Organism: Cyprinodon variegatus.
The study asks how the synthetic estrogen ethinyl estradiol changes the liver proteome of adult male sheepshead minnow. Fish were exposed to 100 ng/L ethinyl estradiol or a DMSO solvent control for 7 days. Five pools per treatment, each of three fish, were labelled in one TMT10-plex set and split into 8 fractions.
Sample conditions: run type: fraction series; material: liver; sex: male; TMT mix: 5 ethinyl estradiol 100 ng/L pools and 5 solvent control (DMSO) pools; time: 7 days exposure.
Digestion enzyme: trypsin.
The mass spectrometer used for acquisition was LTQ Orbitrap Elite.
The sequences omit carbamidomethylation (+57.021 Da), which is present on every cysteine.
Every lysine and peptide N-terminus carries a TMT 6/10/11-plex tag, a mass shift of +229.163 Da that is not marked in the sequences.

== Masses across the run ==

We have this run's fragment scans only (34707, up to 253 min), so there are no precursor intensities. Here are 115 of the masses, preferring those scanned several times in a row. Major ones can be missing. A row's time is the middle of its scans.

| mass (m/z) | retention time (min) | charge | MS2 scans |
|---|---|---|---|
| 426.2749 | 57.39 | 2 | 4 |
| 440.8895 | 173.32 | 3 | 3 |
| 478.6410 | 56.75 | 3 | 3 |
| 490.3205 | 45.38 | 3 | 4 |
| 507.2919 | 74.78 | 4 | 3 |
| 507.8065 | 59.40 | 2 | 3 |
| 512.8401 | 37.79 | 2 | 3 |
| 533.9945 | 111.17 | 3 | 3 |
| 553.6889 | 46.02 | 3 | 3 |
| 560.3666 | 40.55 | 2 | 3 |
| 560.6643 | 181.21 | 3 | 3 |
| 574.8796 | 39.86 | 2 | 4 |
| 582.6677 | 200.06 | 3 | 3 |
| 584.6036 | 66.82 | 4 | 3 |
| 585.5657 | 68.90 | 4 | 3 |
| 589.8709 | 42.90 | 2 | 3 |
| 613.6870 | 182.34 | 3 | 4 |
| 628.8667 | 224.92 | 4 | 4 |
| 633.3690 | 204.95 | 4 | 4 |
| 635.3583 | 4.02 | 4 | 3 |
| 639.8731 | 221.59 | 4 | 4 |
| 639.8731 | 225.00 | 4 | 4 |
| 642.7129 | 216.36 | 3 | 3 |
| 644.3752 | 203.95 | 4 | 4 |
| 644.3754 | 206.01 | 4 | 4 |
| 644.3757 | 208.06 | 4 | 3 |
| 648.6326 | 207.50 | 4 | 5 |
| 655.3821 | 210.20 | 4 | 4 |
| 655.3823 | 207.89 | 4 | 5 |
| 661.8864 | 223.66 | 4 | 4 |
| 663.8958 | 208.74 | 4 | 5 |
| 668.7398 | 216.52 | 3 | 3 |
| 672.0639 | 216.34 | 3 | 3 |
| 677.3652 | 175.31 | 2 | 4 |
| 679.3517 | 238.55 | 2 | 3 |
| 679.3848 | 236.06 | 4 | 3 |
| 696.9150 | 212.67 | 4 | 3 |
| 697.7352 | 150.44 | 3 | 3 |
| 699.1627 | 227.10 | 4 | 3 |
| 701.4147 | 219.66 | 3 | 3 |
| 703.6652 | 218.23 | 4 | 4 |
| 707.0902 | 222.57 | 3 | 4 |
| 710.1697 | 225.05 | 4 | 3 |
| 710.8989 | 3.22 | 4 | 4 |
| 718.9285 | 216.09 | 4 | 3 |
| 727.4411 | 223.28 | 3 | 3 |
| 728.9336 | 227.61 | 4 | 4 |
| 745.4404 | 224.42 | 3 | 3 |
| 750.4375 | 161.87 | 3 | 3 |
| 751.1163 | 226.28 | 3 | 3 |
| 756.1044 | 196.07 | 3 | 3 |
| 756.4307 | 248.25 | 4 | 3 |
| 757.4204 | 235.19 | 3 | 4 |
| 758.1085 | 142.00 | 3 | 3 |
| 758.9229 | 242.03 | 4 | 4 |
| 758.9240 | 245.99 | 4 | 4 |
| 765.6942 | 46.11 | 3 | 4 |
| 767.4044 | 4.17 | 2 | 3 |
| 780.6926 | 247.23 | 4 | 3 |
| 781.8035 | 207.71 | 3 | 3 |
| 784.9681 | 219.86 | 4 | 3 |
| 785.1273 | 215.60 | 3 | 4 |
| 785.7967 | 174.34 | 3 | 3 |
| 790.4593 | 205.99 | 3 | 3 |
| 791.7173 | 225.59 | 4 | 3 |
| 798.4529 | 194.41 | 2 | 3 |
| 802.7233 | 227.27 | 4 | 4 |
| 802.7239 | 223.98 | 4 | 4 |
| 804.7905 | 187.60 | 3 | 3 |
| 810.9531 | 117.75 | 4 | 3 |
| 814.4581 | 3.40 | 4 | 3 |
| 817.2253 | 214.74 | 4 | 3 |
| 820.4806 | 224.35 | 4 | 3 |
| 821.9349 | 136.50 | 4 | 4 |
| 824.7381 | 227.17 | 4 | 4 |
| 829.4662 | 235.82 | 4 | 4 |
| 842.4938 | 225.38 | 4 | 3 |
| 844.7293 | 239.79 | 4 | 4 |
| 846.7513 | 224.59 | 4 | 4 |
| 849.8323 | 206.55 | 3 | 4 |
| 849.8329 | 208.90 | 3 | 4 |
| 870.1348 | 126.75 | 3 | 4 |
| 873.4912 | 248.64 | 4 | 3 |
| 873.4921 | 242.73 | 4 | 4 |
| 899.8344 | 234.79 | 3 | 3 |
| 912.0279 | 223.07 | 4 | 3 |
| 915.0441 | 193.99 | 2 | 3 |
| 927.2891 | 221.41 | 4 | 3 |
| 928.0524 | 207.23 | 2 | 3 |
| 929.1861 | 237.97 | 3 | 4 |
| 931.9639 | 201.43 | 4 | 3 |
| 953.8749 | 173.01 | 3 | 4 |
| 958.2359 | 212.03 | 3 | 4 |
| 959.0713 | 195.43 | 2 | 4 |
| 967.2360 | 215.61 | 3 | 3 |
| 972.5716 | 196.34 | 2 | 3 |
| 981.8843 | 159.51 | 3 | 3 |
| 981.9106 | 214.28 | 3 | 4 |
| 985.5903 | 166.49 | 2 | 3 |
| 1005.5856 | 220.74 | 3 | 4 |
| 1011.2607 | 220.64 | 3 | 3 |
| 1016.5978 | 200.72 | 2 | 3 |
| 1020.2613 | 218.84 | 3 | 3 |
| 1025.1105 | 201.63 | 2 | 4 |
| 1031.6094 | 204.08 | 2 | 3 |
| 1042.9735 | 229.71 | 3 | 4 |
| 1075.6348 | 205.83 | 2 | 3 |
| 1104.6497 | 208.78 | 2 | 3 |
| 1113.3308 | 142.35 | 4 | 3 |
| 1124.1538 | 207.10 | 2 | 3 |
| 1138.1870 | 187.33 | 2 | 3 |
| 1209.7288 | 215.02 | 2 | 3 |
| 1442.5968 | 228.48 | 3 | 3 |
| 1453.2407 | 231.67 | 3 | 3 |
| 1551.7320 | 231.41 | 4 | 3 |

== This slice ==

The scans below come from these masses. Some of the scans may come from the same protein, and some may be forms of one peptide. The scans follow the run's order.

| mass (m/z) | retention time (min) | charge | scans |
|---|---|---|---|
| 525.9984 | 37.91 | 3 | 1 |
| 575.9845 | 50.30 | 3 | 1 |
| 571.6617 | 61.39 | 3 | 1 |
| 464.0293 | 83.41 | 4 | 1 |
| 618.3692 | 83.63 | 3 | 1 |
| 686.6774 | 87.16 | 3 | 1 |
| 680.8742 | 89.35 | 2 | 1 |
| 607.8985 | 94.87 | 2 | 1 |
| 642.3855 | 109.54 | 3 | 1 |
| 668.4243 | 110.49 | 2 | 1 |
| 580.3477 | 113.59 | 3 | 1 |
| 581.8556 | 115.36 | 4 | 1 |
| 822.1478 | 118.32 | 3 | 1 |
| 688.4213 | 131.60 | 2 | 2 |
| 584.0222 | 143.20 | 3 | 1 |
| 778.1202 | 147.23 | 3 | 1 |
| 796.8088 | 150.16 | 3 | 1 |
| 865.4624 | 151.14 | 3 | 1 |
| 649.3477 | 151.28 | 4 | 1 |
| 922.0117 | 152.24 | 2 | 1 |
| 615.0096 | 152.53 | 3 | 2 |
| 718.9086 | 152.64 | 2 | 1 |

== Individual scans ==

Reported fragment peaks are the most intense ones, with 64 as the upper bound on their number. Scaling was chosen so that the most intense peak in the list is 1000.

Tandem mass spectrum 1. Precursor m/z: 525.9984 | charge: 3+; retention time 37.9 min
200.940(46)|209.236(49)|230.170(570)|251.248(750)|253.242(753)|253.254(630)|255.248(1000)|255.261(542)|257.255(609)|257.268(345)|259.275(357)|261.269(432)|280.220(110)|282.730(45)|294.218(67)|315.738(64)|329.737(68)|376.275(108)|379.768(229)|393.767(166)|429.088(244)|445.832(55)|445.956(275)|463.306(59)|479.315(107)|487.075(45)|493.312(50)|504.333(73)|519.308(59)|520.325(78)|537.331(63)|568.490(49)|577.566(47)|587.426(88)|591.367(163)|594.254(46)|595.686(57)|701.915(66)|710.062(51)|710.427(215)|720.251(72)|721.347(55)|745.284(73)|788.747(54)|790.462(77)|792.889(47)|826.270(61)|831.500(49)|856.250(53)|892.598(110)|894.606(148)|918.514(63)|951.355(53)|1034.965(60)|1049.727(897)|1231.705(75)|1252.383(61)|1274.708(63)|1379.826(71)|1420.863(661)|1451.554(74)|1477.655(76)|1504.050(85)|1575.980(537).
Peak identities: y1 +K (376.275) | y2 +Q (504.333) | y3 +S (591.367) | y5 +AQ (790.462) | y6 +Q (918.514) | b1 +K (587.426) | b1(2+) (294.218) | b2(2+) +A (329.737) | b3(2+) +Q (393.767) | b5(2+) +AQ (493.312) | precursor-NH3(3+) (520.325) | precursor (1575.980) | whole tag (230.170)
Candidate sequences:
1) KAQAQSQK (confidence 70%)

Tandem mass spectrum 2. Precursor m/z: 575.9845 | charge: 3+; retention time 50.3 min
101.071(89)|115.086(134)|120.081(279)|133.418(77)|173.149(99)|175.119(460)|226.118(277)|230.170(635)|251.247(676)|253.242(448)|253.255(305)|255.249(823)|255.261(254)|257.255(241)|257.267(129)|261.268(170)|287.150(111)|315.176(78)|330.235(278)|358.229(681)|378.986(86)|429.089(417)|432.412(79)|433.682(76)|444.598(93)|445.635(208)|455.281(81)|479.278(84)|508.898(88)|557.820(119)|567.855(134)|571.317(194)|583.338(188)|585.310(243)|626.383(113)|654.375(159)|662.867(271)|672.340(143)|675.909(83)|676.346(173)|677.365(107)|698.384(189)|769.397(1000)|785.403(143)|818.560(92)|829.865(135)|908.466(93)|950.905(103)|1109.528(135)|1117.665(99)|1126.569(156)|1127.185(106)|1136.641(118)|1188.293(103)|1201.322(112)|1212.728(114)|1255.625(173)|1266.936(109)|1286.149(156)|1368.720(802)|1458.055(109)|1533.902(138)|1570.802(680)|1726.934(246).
Peak identities: y1 +R (175.119) | y5 (585.310) | y6 +S (672.340) | y7 +P (769.397) | y12 (1368.720) | b1 +Q (358.229) | b2 +P (455.281) | b3 +Q (583.338) | b4 +A (654.375) | b6(2+) +FR (479.278) | b8(2+) +PS (571.317) | y8-NH3 (908.466) | y10-NH3 (1126.569) | y12-NH3(2+) (676.346) | a1 (330.235) | a4 (626.383) | immonium Q (101.071) | immonium F (120.081) | whole tag (230.170)
Candidate sequences:
1) QPQAFRPSPNAQR (confidence 99%)

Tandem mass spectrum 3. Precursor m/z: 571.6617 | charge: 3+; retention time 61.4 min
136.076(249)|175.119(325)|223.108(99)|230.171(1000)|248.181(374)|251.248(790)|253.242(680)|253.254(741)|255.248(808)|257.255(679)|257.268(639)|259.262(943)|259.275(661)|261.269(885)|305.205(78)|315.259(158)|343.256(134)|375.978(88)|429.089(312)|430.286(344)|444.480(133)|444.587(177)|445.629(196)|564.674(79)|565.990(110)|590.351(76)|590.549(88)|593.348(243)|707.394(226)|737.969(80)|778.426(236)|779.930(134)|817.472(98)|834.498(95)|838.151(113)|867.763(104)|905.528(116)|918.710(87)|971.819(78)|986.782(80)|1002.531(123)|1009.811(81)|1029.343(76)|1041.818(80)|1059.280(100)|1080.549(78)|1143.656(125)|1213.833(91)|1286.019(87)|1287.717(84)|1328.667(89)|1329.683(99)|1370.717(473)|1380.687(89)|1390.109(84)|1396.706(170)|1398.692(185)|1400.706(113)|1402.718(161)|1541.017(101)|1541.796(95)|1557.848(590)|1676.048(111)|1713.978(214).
Peak identities: y1 +R (175.119) | y5 (834.498) | y6 +A (905.528) | y10 (1370.717) | b1 +L (343.256) | b2 +S (430.286) | b3 +Y (593.348) | b4 +N (707.394) | b8 (1080.549) | y5-NH3 (817.472) | a1 (315.259) | precursor-NH3(3+) (565.990) | immonium Y (136.076) | whole tag (230.171)
Candidate sequences:
1) LSYNTASNKTR (confidence 99%)

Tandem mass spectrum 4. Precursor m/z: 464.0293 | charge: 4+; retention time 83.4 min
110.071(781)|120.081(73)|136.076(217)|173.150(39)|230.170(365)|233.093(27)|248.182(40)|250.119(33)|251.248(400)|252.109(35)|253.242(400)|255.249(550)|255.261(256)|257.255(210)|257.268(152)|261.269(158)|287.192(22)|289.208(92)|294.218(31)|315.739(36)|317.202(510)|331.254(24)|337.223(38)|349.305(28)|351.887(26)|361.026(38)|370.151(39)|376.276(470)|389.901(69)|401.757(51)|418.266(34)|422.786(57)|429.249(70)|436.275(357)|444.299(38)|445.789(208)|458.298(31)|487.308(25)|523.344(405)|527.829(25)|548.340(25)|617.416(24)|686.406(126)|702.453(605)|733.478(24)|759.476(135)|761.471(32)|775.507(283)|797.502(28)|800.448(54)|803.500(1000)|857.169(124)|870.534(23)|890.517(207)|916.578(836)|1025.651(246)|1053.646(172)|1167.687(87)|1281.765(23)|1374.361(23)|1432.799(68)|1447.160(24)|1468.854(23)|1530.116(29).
Peak identities: y1 +K (376.276) | y2 +F (523.344) | y3 +Y (686.406) | y4 +N (800.448) | b1(2+) +K (294.218) | b2 +D (702.453) | b3 +T (803.500) | b4 +I (916.578) | b5 +H (1053.646) | b5(3+) (351.887) | b6 +N (1167.687) | b6(3+) (389.901) | a3 (775.507) | a5 (1025.651) | HN internal (252.109) | immonium H (110.071) | immonium F (120.081) | immonium Y (136.076) | whole tag (230.170)
Candidate sequences:
1) KDTIHNYFK (confidence 99%)

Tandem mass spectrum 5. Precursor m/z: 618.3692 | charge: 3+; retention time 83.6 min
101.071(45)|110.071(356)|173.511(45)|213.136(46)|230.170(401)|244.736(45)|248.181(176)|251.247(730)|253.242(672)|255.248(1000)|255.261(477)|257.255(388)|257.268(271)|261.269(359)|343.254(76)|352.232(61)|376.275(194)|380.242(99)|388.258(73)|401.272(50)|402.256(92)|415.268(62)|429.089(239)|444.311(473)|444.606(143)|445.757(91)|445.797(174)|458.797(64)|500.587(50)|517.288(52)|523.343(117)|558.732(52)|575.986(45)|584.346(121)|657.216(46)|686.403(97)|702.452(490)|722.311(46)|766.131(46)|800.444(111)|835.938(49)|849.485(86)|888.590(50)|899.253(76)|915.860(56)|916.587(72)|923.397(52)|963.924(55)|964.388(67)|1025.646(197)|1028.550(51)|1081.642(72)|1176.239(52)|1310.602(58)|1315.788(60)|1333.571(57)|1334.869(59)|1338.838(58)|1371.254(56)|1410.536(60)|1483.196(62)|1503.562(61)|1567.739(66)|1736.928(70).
The same neutral mass as scan 4, in a different charge state and at about the same time. Recurring here: that scan's b2, b4, y1, y2, y3 and y4.
Peak identities: y1 +K (376.275) | y2 +F (523.343) | y3 +Y (686.403) | y4 +N (800.444) | b2 +KD (702.452) | b3(2+) +T (402.256) | b4 +I (916.587) | b4(2+) (458.797) | b6(2+) +HN (584.346) | y6-NH3(2+) (517.288) | a4 (888.590) | immonium H (110.071) | whole tag (230.170)
Candidate sequences:
1) KDTIHNYFK (confidence 99%)

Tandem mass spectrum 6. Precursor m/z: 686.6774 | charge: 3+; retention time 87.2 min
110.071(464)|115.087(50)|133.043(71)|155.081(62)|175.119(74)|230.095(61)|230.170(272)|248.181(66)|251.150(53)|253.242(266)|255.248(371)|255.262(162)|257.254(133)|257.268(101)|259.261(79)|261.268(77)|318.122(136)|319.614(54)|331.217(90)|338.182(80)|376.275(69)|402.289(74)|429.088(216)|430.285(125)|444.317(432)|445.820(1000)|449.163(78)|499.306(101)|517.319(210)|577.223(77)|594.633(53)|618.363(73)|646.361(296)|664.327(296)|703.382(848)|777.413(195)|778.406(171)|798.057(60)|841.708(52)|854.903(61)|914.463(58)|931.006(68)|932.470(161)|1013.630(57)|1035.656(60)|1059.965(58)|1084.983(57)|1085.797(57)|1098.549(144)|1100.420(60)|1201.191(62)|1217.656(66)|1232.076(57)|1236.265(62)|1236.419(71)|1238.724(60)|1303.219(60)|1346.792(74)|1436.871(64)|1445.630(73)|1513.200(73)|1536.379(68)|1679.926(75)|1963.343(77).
Peak identities: y1 +R (175.119) | y5 (664.327) | y6 +L (777.413) | y7 +H (914.463) | y9 +PS (1098.549) | b1 +T (331.217) | b2 +V (430.285) | b3 +S (517.319) | b4 +E (646.361) | b5 +G (703.382) | y2-NH3 (318.122) | y3-NH3 (449.163) | b3-H2O (499.306) | a2 (402.289) | a4 (618.363) | SHL internal (338.182) | immonium H (110.071) | immonium C(cam) (133.043) | whole tag (230.170)
Candidate sequences:
1) TVSEGPCPSHLVVMCR (confidence 99%)

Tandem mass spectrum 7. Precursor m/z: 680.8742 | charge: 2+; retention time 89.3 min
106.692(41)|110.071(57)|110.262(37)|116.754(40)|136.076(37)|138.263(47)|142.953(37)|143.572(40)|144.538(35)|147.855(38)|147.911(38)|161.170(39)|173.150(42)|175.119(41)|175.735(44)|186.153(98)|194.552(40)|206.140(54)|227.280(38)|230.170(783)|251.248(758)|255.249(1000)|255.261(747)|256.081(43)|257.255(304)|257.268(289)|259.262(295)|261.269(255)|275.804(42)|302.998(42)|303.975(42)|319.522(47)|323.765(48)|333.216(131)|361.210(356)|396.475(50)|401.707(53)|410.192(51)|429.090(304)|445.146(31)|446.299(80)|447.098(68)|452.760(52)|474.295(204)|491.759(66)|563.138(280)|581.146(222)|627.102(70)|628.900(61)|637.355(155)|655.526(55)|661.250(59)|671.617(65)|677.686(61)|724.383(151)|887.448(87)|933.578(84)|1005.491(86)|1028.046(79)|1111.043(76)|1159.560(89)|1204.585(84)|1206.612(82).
Peak identities: y5 (887.448) | b1 +M (361.210) | b2 +L (474.295) | b3 +Y (637.355) | b4 +S (724.383) | y6-H2O(2+) (491.759) | a1 (333.216) | a2 (446.299) | immonium Y (136.076) | whole tag (230.170)
Candidate sequences:
1) MLYSTCK (confidence 50%)

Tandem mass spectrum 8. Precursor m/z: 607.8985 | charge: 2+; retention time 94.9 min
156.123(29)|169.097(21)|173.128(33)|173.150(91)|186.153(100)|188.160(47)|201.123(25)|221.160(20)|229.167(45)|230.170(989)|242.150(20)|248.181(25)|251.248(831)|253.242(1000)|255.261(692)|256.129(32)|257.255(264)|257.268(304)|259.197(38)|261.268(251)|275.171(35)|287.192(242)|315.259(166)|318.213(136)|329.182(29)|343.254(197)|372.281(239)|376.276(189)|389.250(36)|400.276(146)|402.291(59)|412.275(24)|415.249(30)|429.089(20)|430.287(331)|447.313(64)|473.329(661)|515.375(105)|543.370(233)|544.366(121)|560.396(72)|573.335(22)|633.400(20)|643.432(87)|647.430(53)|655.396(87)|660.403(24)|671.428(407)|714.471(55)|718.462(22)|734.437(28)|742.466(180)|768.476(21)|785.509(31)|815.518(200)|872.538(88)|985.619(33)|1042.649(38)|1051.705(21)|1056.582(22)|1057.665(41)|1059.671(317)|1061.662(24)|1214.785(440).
Peak identities: y1 +K (376.276) | y2 +A (447.313) | y3 +L (560.396) | y4 +S (647.430) | y5 +A (718.462) | y6 +P (815.518) | b1 +G (287.192) | b2 +I (400.276) | b5 +PAS (655.396) | b6 +L (768.476) | y2-NH3 (430.287) | y3-NH3 (543.370) | a1 (259.197) | a2 (372.281) | precursor (1214.785) | whole tag (230.170)
Candidate sequences:
1) GIPASLAK (confidence 95%)

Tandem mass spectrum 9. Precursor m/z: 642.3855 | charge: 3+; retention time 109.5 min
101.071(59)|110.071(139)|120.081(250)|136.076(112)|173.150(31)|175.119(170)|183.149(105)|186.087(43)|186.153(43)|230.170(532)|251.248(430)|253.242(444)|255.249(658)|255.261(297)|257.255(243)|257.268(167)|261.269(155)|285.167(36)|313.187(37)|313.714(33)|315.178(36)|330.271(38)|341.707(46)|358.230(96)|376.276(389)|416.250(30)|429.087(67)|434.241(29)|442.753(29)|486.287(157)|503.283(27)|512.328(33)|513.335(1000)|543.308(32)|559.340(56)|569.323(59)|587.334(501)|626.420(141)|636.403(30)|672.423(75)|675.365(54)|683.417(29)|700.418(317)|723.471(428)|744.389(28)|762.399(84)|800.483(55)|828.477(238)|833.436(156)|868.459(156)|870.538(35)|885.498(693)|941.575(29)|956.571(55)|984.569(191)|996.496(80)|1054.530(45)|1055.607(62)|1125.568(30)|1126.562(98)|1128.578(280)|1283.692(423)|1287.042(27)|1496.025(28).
Peak identities: y1 +K (376.276) | y2 +H (513.335) | y3 +I (626.420) | y3(2+) (313.714) | y4 +P (723.471) | y5 +F (870.538) | y6 +A (941.575) | b1 +Q (358.230) | b2 +Q (486.287) | b3 +T (587.334) | b4 +L (700.418) | b5 +Q (828.477) | b6 +G (885.498) | b7 +V (984.569) | b8 +A (1055.607) | b3-H2O (569.323) | a3 (559.340) | a4 (672.423) | a5 (800.483) | a7 (956.571) | QG internal (186.087) | immonium Q (101.071) | immonium H (110.071) | immonium F (120.081) | whole tag (230.170)
Candidate sequences:
1) QQTLQGVAFPIHK (confidence 99%)

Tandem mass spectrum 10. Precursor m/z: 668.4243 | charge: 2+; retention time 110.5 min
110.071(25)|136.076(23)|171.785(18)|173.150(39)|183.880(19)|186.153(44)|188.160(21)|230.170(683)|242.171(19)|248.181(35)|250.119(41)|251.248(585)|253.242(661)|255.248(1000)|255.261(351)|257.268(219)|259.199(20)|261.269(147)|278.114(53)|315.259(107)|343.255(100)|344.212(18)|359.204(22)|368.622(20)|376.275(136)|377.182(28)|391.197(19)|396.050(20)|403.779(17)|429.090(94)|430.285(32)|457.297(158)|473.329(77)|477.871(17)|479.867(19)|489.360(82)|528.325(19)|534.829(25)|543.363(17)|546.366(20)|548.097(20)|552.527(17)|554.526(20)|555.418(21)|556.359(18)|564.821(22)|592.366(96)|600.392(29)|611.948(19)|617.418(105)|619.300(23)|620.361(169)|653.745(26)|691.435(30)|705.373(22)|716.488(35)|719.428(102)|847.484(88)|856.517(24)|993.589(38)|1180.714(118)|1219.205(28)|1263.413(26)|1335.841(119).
Peak identities: y1 +K (376.275) | y2 +L (489.360) | y3 +Q (617.418) | y4 +V (716.488) | y6 +NY (993.589) | b1 +I (343.255) | b2 +N (457.297) | b3 +Y (620.361) | b4 +V (719.428) | b5 +Q (847.484) | y3-NH3 (600.392) | a1 (315.259) | a3 (592.366) | a4 (691.435) | precursor (1335.841) | NYV internal (377.182) | YVQ internal (391.197) | immonium Y (136.076) | whole tag (230.170)
Candidate sequences:
1) INYVQLK (confidence 98%)

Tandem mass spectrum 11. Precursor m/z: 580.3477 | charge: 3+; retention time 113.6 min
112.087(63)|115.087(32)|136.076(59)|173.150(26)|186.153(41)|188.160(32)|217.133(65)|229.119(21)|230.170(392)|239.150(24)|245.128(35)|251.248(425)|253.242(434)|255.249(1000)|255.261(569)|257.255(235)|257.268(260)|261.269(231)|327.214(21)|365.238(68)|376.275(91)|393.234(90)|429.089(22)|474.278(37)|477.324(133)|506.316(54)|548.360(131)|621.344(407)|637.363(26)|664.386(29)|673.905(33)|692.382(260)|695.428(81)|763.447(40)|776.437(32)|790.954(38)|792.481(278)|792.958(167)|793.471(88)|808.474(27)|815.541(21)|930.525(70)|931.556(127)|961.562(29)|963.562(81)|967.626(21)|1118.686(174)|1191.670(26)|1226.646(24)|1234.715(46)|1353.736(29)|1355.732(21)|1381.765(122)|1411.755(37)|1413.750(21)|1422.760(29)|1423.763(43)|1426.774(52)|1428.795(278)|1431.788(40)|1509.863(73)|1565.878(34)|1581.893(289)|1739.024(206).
Peak identities: y1 +K (376.275) | y2 +T (477.324) | y3 +A (548.360) | y4 +F (695.428) | y5 +P (792.481) | y8 +AVR (1118.686) | y10(2+) +LD (673.905) | b1 +Y (393.234) | b2 +L (506.316) | b3 +D (621.344) | b4 +A (692.382) | b6(2+) +VR (474.278) | b8 +PF (1191.670) | y6-NH3 (931.556) | b6-NH3 (930.525) | a1 (365.238) | a4 (664.386) | precursor (1739.024) | AVR internal (327.214) | immonium R-NH3 (112.087) | immonium Y (136.076) | whole tag (230.170)
Candidate sequences:
1) YLDAVRPFATK (confidence 99%)

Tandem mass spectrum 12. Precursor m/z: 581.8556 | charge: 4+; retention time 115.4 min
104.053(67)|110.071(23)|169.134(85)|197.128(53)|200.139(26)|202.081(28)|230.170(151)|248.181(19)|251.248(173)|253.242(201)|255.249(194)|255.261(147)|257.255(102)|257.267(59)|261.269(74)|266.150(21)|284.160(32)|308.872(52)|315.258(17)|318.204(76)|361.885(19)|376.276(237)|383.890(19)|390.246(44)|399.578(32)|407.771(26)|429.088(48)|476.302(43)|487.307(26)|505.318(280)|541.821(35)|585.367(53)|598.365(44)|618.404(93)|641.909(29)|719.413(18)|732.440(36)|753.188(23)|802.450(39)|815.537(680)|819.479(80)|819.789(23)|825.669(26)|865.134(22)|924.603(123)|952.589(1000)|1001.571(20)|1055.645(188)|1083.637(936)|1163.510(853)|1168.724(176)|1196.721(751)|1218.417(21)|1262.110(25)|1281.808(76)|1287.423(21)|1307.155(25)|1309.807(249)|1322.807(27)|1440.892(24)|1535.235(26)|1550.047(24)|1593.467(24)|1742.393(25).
Peak identities: y1 +K (376.276) | y2 +E (505.318) | y3 +L (618.404) | y4 +N (732.440) | y5 +S (819.479) | b3 +LKD (815.537) | b4 +H (952.589) | b4(3+) (318.204) | b5 +M (1083.637) | b5(3+) (361.885) | b6 +L (1196.721) | b6(3+) (399.578) | b7 +I (1309.807) | y2-H2O (487.307) | y5-NH3 (802.450) | a1 (315.258) | a4 (924.603) | a5 (1055.645) | a6 (1168.724) | a7 (1281.808) | PV-CO internal (169.134) | PV internal (197.128) | SN internal (202.081) | PVS-H2O internal (266.150) | PVS internal (284.160) | immonium M (104.053) | immonium H (110.071) | whole tag (230.170)
Candidate sequences:
1) LKDHMLIPVSNLEK (confidence 99%)

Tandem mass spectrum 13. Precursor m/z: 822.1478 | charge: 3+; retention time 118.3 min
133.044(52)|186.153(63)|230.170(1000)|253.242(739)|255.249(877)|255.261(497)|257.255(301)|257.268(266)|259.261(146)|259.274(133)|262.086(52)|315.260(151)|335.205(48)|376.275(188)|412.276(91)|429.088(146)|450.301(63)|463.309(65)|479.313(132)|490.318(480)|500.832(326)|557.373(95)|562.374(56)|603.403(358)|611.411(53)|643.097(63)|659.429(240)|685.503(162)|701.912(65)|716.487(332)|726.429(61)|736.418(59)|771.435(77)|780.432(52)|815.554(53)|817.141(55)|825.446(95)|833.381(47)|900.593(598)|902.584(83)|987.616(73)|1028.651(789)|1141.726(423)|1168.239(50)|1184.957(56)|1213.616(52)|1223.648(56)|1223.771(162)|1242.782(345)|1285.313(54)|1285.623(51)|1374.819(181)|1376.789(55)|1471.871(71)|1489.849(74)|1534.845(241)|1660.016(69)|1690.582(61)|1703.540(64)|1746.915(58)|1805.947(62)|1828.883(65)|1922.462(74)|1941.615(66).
Peak identities: y1 +K (376.275) | y2 +N (490.318) | y3 +I (603.403) | y4 +L (716.487) | y5 +V (815.554) | y6 +S (902.584) | b4 (900.593) | b5(2+) +G (479.313) | b6 +A (1028.651) | b7 +L (1141.726) | b8 +T (1242.782) | b9(2+) +C (701.912) | b11(2+) +CS (825.446) | immonium C(cam) (133.044) | whole tag (230.170)
Candidate sequences:
1) VKVDGALTCCSVLINK (confidence 99%)

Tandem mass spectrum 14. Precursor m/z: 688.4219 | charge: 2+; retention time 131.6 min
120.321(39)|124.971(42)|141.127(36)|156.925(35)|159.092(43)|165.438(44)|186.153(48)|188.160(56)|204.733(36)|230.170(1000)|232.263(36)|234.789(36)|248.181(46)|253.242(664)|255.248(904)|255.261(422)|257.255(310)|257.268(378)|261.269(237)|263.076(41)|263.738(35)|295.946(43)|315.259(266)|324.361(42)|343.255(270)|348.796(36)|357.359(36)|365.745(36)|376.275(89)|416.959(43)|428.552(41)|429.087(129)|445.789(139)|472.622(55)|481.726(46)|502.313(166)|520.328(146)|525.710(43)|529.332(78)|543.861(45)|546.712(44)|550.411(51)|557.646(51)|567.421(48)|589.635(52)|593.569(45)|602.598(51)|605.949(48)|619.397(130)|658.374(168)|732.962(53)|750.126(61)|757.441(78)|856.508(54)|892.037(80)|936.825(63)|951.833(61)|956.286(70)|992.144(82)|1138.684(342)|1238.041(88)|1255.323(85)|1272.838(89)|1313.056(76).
Peak identities: y1 +K (376.275) | y3 +SG (520.328) | y4 +V (619.397) | b1 +L (343.255) | b2 +W (529.332) | b3 +E (658.374) | b4 +V (757.441) | b5 +V (856.508) | y3-H2O (502.313) | a1 (315.259) | immonium W (159.092) | whole tag (230.170)
Candidate sequences:
1) LWEVVSGK (confidence 65%)

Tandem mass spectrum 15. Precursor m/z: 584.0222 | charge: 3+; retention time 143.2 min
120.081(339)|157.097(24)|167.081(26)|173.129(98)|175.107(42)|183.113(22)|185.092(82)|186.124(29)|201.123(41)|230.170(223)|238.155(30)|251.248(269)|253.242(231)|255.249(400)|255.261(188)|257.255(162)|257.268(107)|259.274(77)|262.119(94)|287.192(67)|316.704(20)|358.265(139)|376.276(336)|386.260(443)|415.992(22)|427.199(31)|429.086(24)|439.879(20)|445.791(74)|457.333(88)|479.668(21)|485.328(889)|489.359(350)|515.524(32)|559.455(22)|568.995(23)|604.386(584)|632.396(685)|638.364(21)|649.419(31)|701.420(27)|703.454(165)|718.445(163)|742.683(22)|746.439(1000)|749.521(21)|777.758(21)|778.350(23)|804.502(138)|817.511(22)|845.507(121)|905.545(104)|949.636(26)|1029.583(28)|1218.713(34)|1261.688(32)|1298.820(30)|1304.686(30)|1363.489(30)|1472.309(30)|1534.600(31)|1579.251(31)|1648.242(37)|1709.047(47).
Peak identities: y1 +K (376.276) | y2 +L (489.359) | y3 +D (604.386) | y4 +V (703.454) | y5 +T (804.502) | y6 +T (905.545) | b1 +G (287.192) | b2 +V (386.260) | b3 +V (485.328) | b4 +F (632.396) | b5 +N (746.439) | b6 +V (845.507) | b10 (1261.688) | b8-H2O (1029.583) | a2 (358.265) | a3 (457.333) | a5 (718.445) | a6 (817.511) | VT-CO internal (173.129) | VT-H2O internal (183.113) | VT internal (201.123) | FN internal (262.119) | immonium F (120.081) | whole tag (230.170)
Candidate sequences:
1) GVVFNVTTVDLK (confidence 99%)

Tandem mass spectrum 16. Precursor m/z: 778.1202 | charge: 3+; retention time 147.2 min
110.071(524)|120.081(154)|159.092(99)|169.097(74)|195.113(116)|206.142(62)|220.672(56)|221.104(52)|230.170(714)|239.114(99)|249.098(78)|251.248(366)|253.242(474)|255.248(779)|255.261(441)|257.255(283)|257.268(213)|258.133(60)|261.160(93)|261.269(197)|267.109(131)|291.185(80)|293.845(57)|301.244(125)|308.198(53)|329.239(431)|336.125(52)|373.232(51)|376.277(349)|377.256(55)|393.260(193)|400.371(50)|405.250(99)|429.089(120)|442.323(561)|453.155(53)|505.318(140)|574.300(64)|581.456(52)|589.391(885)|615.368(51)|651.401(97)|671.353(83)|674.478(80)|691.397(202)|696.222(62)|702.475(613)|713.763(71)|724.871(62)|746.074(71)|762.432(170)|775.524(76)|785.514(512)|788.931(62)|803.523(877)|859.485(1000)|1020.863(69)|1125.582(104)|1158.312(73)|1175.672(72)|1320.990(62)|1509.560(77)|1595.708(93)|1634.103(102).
Peak identities: y1 +K (376.277) | y2 +E (505.318) | y3 +W (691.397) | y4 +A (762.432) | y5 +P (859.485) | y7 +HE (1125.582) | b1 +V (329.239) | b2 +I (442.323) | b3 +F (589.391) | b4 +I (702.475) | b5 +T (803.523) | b5-H2O (785.514) | a1 (301.244) | a4 (674.478) | a5 (775.524) | PA internal (169.097) | PP internal (195.113) | HE-CO internal (239.114) | HE-H2O internal (249.098) | IF internal (261.160) | HE internal (267.109) | PPI internal (308.198) | PPPI internal (405.250) | PPIHE internal (574.300) | PPPIHE internal (671.353) | immonium H (110.071) | immonium F (120.081) | immonium W (159.092) | whole tag (230.170)
Candidate sequences:
1) VIFITPPPIHEPAWEK (confidence 99%)

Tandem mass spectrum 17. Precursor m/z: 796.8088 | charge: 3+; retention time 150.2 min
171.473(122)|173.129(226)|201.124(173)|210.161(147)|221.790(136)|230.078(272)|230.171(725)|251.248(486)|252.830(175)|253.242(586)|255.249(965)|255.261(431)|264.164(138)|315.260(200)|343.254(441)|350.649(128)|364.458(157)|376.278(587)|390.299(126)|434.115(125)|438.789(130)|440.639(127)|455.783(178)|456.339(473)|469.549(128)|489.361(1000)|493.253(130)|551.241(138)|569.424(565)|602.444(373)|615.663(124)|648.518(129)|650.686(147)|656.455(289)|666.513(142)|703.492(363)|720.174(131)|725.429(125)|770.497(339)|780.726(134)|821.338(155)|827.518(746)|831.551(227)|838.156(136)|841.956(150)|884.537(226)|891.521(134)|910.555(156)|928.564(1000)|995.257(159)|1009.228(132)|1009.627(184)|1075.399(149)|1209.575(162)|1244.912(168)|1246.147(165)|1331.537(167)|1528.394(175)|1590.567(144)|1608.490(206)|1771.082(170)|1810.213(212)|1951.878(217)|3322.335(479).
Peak identities: y1 +K (376.278) | y2 +L (489.361) | y3 +I (602.444) | y4 +T (703.492) | y6 +GA (831.551) | b1 +I (343.254) | b2 +L (456.339) | b3 +L (569.424) | b4 +S (656.455) | b6 +GG (770.497) | b7 +G (827.518) | b8 +T (928.564) | b8-H2O (910.555) | b9-H2O (1009.627) | a1 (315.260) | LS-CO internal (173.129) | LS internal (201.124) | ND internal (230.078) | whole tag (230.171)
Candidate sequences:
1) ILLSGGGTVTVTNDGATILK (confidence 99%)

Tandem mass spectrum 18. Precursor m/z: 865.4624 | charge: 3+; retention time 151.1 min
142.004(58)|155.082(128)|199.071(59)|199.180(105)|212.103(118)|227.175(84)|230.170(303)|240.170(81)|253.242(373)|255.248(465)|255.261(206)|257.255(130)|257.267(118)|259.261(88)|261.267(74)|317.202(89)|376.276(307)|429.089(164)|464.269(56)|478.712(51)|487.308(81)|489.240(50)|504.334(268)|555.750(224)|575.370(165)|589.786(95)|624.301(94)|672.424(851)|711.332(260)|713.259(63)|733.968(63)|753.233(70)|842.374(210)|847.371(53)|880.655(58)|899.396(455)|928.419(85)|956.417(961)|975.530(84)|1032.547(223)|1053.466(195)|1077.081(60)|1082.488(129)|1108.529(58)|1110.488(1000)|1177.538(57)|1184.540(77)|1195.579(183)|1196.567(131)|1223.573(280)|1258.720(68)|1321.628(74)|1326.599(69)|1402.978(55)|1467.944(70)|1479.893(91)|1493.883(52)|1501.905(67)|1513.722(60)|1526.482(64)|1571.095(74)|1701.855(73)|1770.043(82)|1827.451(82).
Peak identities: y1 +K (376.276) | y2 +Q (504.334) | y3 +A (575.370) | y4 +P (672.424) | y7 +SSE (975.530) | y8 +G (1032.547) | y10 +II (1258.720) | b1 +S (317.202) | b2 +F (464.269) | b3 +C (624.301) | b4 +S (711.332) | b5 +M (842.374) | b6 +G (899.396) | b7 +G (956.417) | b8 +P (1053.466) | b9 +G (1110.488) | b10 +L (1223.573) | y2-NH3 (487.308) | a7 (928.419) | a9 (1082.488) | a10 (1195.579) | GP internal (155.082) | LI-CO internal (199.180) | GGP internal (212.103) | LI internal (227.175) | whole tag (230.170)
Candidate sequences:
1) SFCSMGGPGLIIIGSSEPAQK (confidence 99%)

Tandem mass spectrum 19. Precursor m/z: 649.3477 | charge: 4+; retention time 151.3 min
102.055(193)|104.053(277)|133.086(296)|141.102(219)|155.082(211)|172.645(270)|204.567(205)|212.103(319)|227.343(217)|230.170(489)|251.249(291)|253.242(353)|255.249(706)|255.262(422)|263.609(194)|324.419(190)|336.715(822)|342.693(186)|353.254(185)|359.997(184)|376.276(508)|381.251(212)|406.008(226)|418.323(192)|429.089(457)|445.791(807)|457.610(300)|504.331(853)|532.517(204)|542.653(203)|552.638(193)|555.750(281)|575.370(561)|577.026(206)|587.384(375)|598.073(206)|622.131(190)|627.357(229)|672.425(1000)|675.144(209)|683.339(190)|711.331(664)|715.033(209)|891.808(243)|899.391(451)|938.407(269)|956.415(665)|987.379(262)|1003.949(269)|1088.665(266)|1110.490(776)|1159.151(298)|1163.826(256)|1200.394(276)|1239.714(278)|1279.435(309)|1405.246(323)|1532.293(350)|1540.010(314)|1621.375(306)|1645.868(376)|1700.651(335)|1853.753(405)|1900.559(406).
Same neutral mass as scan 18, at another charge and at about the same time. Recurring here: scan 18's b4, b6, b7, b9, y1, y2, y3 and y4.
Peak identities: y1 +K (376.276) | y2 +Q (504.331) | y3 +A (575.370) | y4 +P (672.425) | y4(2+) (336.715) | b4 (711.331) | b6 +MG (899.391) | b7 +G (956.415) | b9 +PG (1110.490) | b7-H2O (938.407) | a4 (683.339) | GGP internal (212.103) | PGLI internal (381.251) | immonium E (102.055) | immonium M (104.053) | whole tag (230.170)
Candidate sequences:
1) SFCSMGGPGLIIIGSSEPAQK (confidence 90%)

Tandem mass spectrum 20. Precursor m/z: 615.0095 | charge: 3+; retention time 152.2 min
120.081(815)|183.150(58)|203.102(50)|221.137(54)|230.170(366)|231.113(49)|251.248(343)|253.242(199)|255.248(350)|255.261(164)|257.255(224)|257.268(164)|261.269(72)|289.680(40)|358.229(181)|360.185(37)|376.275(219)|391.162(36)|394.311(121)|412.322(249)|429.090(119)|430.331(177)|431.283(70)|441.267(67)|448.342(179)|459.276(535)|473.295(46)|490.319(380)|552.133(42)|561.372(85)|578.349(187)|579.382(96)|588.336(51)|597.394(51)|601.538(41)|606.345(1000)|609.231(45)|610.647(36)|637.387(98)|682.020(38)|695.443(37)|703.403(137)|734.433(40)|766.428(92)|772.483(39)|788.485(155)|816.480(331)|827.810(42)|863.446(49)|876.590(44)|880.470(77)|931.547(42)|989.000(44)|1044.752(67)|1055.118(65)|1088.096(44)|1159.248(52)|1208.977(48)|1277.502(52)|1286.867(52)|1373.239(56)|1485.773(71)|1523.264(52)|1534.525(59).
Peak identities: y1 +K (376.275) | y2 +N (490.319) | y3 +F (637.387) | y4 +E (766.428) | y5 +N (880.470) | b1 +Q (358.229) | b2 +T (459.276) | b3 +F (606.345) | b4 +P (703.403) | b5 +L (816.480) | y2-NH3 (473.295) | y5-NH3 (863.446) | b2-H2O (441.267) | b3-H2O (588.336) | a2 (431.283) | a3 (578.349) | a5 (788.485) | FNE internal (391.162) | immonium F (120.081) | whole tag (230.170)
Candidate sequences:
1) QTFPLFNEFNK (confidence 99%)

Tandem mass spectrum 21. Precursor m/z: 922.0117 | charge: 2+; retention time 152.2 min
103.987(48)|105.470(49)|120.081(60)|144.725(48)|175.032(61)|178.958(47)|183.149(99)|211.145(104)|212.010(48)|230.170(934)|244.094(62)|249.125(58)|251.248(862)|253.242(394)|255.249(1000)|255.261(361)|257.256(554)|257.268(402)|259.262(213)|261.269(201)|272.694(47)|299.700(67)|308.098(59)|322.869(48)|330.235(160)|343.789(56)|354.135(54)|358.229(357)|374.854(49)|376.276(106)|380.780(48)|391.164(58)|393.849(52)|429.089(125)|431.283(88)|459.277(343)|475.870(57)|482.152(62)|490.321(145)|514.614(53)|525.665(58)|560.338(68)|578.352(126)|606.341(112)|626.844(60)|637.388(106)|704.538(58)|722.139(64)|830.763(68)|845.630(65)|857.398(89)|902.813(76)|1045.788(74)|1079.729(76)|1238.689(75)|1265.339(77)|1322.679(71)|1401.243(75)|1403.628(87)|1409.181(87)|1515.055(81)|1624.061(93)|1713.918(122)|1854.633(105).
The same neutral mass as scan 20, at another charge and at about the same time. Recurring here: scan 20's b1, b2, b3, y1, y2 and y3.
Peak identities: y1 +K (376.276) | y2 +N (490.321) | y3 +F (637.388) | b1 +Q (358.229) | b2 +T (459.277) | b3 +F (606.341) | a1 (330.235) | a2 (431.283) | a3 (578.352) | immonium F (120.081) | whole tag (230.170)
Candidate sequences:
1) QTFPLFNEFNK (confidence 98%)

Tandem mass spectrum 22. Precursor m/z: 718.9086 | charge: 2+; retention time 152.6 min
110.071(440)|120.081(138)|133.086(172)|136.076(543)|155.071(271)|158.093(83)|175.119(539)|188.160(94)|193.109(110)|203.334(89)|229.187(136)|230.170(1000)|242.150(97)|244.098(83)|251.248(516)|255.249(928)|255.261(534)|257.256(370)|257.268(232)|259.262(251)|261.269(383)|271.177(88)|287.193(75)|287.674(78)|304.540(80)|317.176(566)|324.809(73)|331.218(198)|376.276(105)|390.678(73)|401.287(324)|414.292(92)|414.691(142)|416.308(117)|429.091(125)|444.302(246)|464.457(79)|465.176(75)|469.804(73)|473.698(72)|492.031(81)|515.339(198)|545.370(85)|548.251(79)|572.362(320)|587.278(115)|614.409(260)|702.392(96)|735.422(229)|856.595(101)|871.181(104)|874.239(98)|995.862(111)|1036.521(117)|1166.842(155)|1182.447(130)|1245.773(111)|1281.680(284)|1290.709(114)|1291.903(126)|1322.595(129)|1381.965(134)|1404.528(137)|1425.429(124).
Peak identities: y1 +R (175.119) | y3 +LL (401.287) | y5 +WD (702.392) | b1 +T (331.218) | b2 +L (444.302) | b3 +Q (572.362) | b4 +Y (735.422) | b6 +WD (1036.521) | y1-NH3 (158.093) | y2-NH3 (271.177) | a2 (416.308) | YWD internal (465.176) | immonium Y (136.076) | whole tag (230.170)
Candidate sequences:
1) TLQYWDLLR (confidence 99%)

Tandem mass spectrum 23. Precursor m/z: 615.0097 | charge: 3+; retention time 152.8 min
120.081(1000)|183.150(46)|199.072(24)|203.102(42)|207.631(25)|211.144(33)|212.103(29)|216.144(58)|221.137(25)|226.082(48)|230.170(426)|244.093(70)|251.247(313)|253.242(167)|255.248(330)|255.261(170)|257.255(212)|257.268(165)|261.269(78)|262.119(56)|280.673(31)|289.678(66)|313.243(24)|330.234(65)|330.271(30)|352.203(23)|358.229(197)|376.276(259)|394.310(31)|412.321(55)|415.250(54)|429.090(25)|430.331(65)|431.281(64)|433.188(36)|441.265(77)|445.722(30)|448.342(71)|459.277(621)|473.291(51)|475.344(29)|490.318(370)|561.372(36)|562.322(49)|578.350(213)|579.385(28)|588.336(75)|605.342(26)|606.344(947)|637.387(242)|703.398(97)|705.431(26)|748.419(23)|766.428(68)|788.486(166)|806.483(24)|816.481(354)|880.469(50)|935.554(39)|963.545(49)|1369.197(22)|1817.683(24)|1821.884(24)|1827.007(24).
The same precursor as scan 20. The peaks in common include scan 20's b3, b4, b5, y1, y2, y3, y4 and y5.
Peak identities: y1 +K (376.276) | y2 +N (490.318) | y3 +F (637.387) | y4 +E (766.428) | y5 +N (880.469) | b1 +Q (358.229) | b2 +T (459.277) | b3 +F (606.344) | b4 +P (703.398) | b5 +L (816.481) | b6 +F (963.545) | y2-NH3 (473.291) | y4-H2O (748.419) | b2-H2O (441.265) | b3-H2O (588.336) | a1 (330.234) | a2 (431.281) | a3 (578.350) | a5 (788.486) | a6 (935.554) | PL-CO internal (183.150) | PL internal (211.144) | NE-H2O internal (226.082) | NE internal (244.093) | FN internal (262.119) | immonium F (120.081) | whole tag (230.170)
Candidate sequences:
1) QTFPLFNEFNK (confidence 99%)

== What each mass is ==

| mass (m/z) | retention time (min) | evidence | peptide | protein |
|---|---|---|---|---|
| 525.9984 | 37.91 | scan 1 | KAQAQSQK (uncertain) | Large ribosomal subunit protein eL34 (A0A3Q2D6G0), if the peptide is right |
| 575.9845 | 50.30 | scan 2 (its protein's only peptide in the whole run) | QPQAFRPSPNAQR | UBX domain-containing protein 6 (A0A3Q2DD68) (rests on one peptide) |
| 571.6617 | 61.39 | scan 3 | LSYNTASNKTR | Large ribosomal subunit protein eL34 (A0A3Q2D6G0) |
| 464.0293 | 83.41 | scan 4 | KDTIHNYFK | Peroxisomal carnitine O-octanoyltransferase (A0A3Q2C7X3) |
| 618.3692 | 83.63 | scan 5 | KDTIHNYFK | Peroxisomal carnitine O-octanoyltransferase (A0A3Q2C7X3) |
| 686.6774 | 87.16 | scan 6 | TVSEGPCPSHLVVMCR | Peroxisomal carnitine O-octanoyltransferase (A0A3Q2C7X3) |
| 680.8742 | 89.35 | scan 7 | MLYSTCK (uncertain) | Peroxisomal carnitine O-octanoyltransferase (A0A3Q2C7X3), if the peptide is right |
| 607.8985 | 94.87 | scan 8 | GIPASLAK | Dimethylarginine dimethylaminohydrolase 1 (A0A3Q2DQJ3) |
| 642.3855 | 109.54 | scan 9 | QQTLQGVAFPIHK | Twinfilin-1 (A0A3Q2CA76) |
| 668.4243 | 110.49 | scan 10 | INYVQLK | Twinfilin-1 (A0A3Q2CA76) |
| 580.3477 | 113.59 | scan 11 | YLDAVRPFATK | Peroxisomal carnitine O-octanoyltransferase (A0A3Q2C7X3) |
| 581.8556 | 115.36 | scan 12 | LKDHMLIPVSNLEK | Dimethylarginine dimethylaminohydrolase 1 (A0A3Q2DQJ3) |
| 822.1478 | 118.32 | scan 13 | VKVDGALTCCSVLINK | Dimethylarginine dimethylaminohydrolase 1 (A0A3Q2DQJ3) |
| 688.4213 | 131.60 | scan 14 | LWEVVSGK (uncertain) | - |
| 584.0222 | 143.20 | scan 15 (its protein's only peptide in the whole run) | GVVFNVTTVDLK | Chloride intracellular channel protein (A0A3Q2FUC2) (rests on one peptide) |
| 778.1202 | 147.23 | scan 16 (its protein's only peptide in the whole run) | VIFITPPPIHEPAWEK | Isoamyl acetate-hydrolyzing esterase 1 homolog (A0A3Q2GHE6) (rests on one peptide) |
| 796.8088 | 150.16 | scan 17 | ILLSGGGTVTVTNDGATILK | T-complex protein 1 subunit beta (A0A3Q2G3T1) |
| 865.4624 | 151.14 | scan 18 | SFCSMGGPGLIIIGSSEPAQK | Dimethylarginine dimethylaminohydrolase 1 (A0A3Q2DQJ3) |
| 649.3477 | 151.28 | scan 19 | SFCSMGGPGLIIIGSSEPAQK | Dimethylarginine dimethylaminohydrolase 1 (A0A3Q2DQJ3) |
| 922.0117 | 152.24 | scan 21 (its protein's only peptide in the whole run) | QTFPLFNEFNK | Cytochrome P450 2K1-like (A0A3Q2CXR2) (rests on one peptide) |
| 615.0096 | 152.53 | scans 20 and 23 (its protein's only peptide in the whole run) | QTFPLFNEFNK | Cytochrome P450 2K1-like (A0A3Q2CXR2) (rests on one peptide) |
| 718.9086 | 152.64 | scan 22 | TLQYWDLLR | Peroxisomal carnitine O-octanoyltransferase (A0A3Q2C7X3) |

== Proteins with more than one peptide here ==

- Scans 4, 5, 6, 11 and 22: 4 peptides of Peroxisomal carnitine O-octanoyltransferase (A0A3Q2C7X3). These scans cover residues 35-45, 132-140 and 173-197 of its 612 residues. Scan 7 may belong here too.
- Scans 8, 12, 13, 18 and 19: 4 peptides of Dimethylarginine dimethylaminohydrolase 1 (A0A3Q2DQJ3). These scans cover residues 18-25, 173-193 and 249-278 of its 282 residues.
- Scans 9 and 10: 2 peptides of Twinfilin-1 (A0A3Q2CA76). These scans cover residues 173-185 and 199-205 of its 350 residues.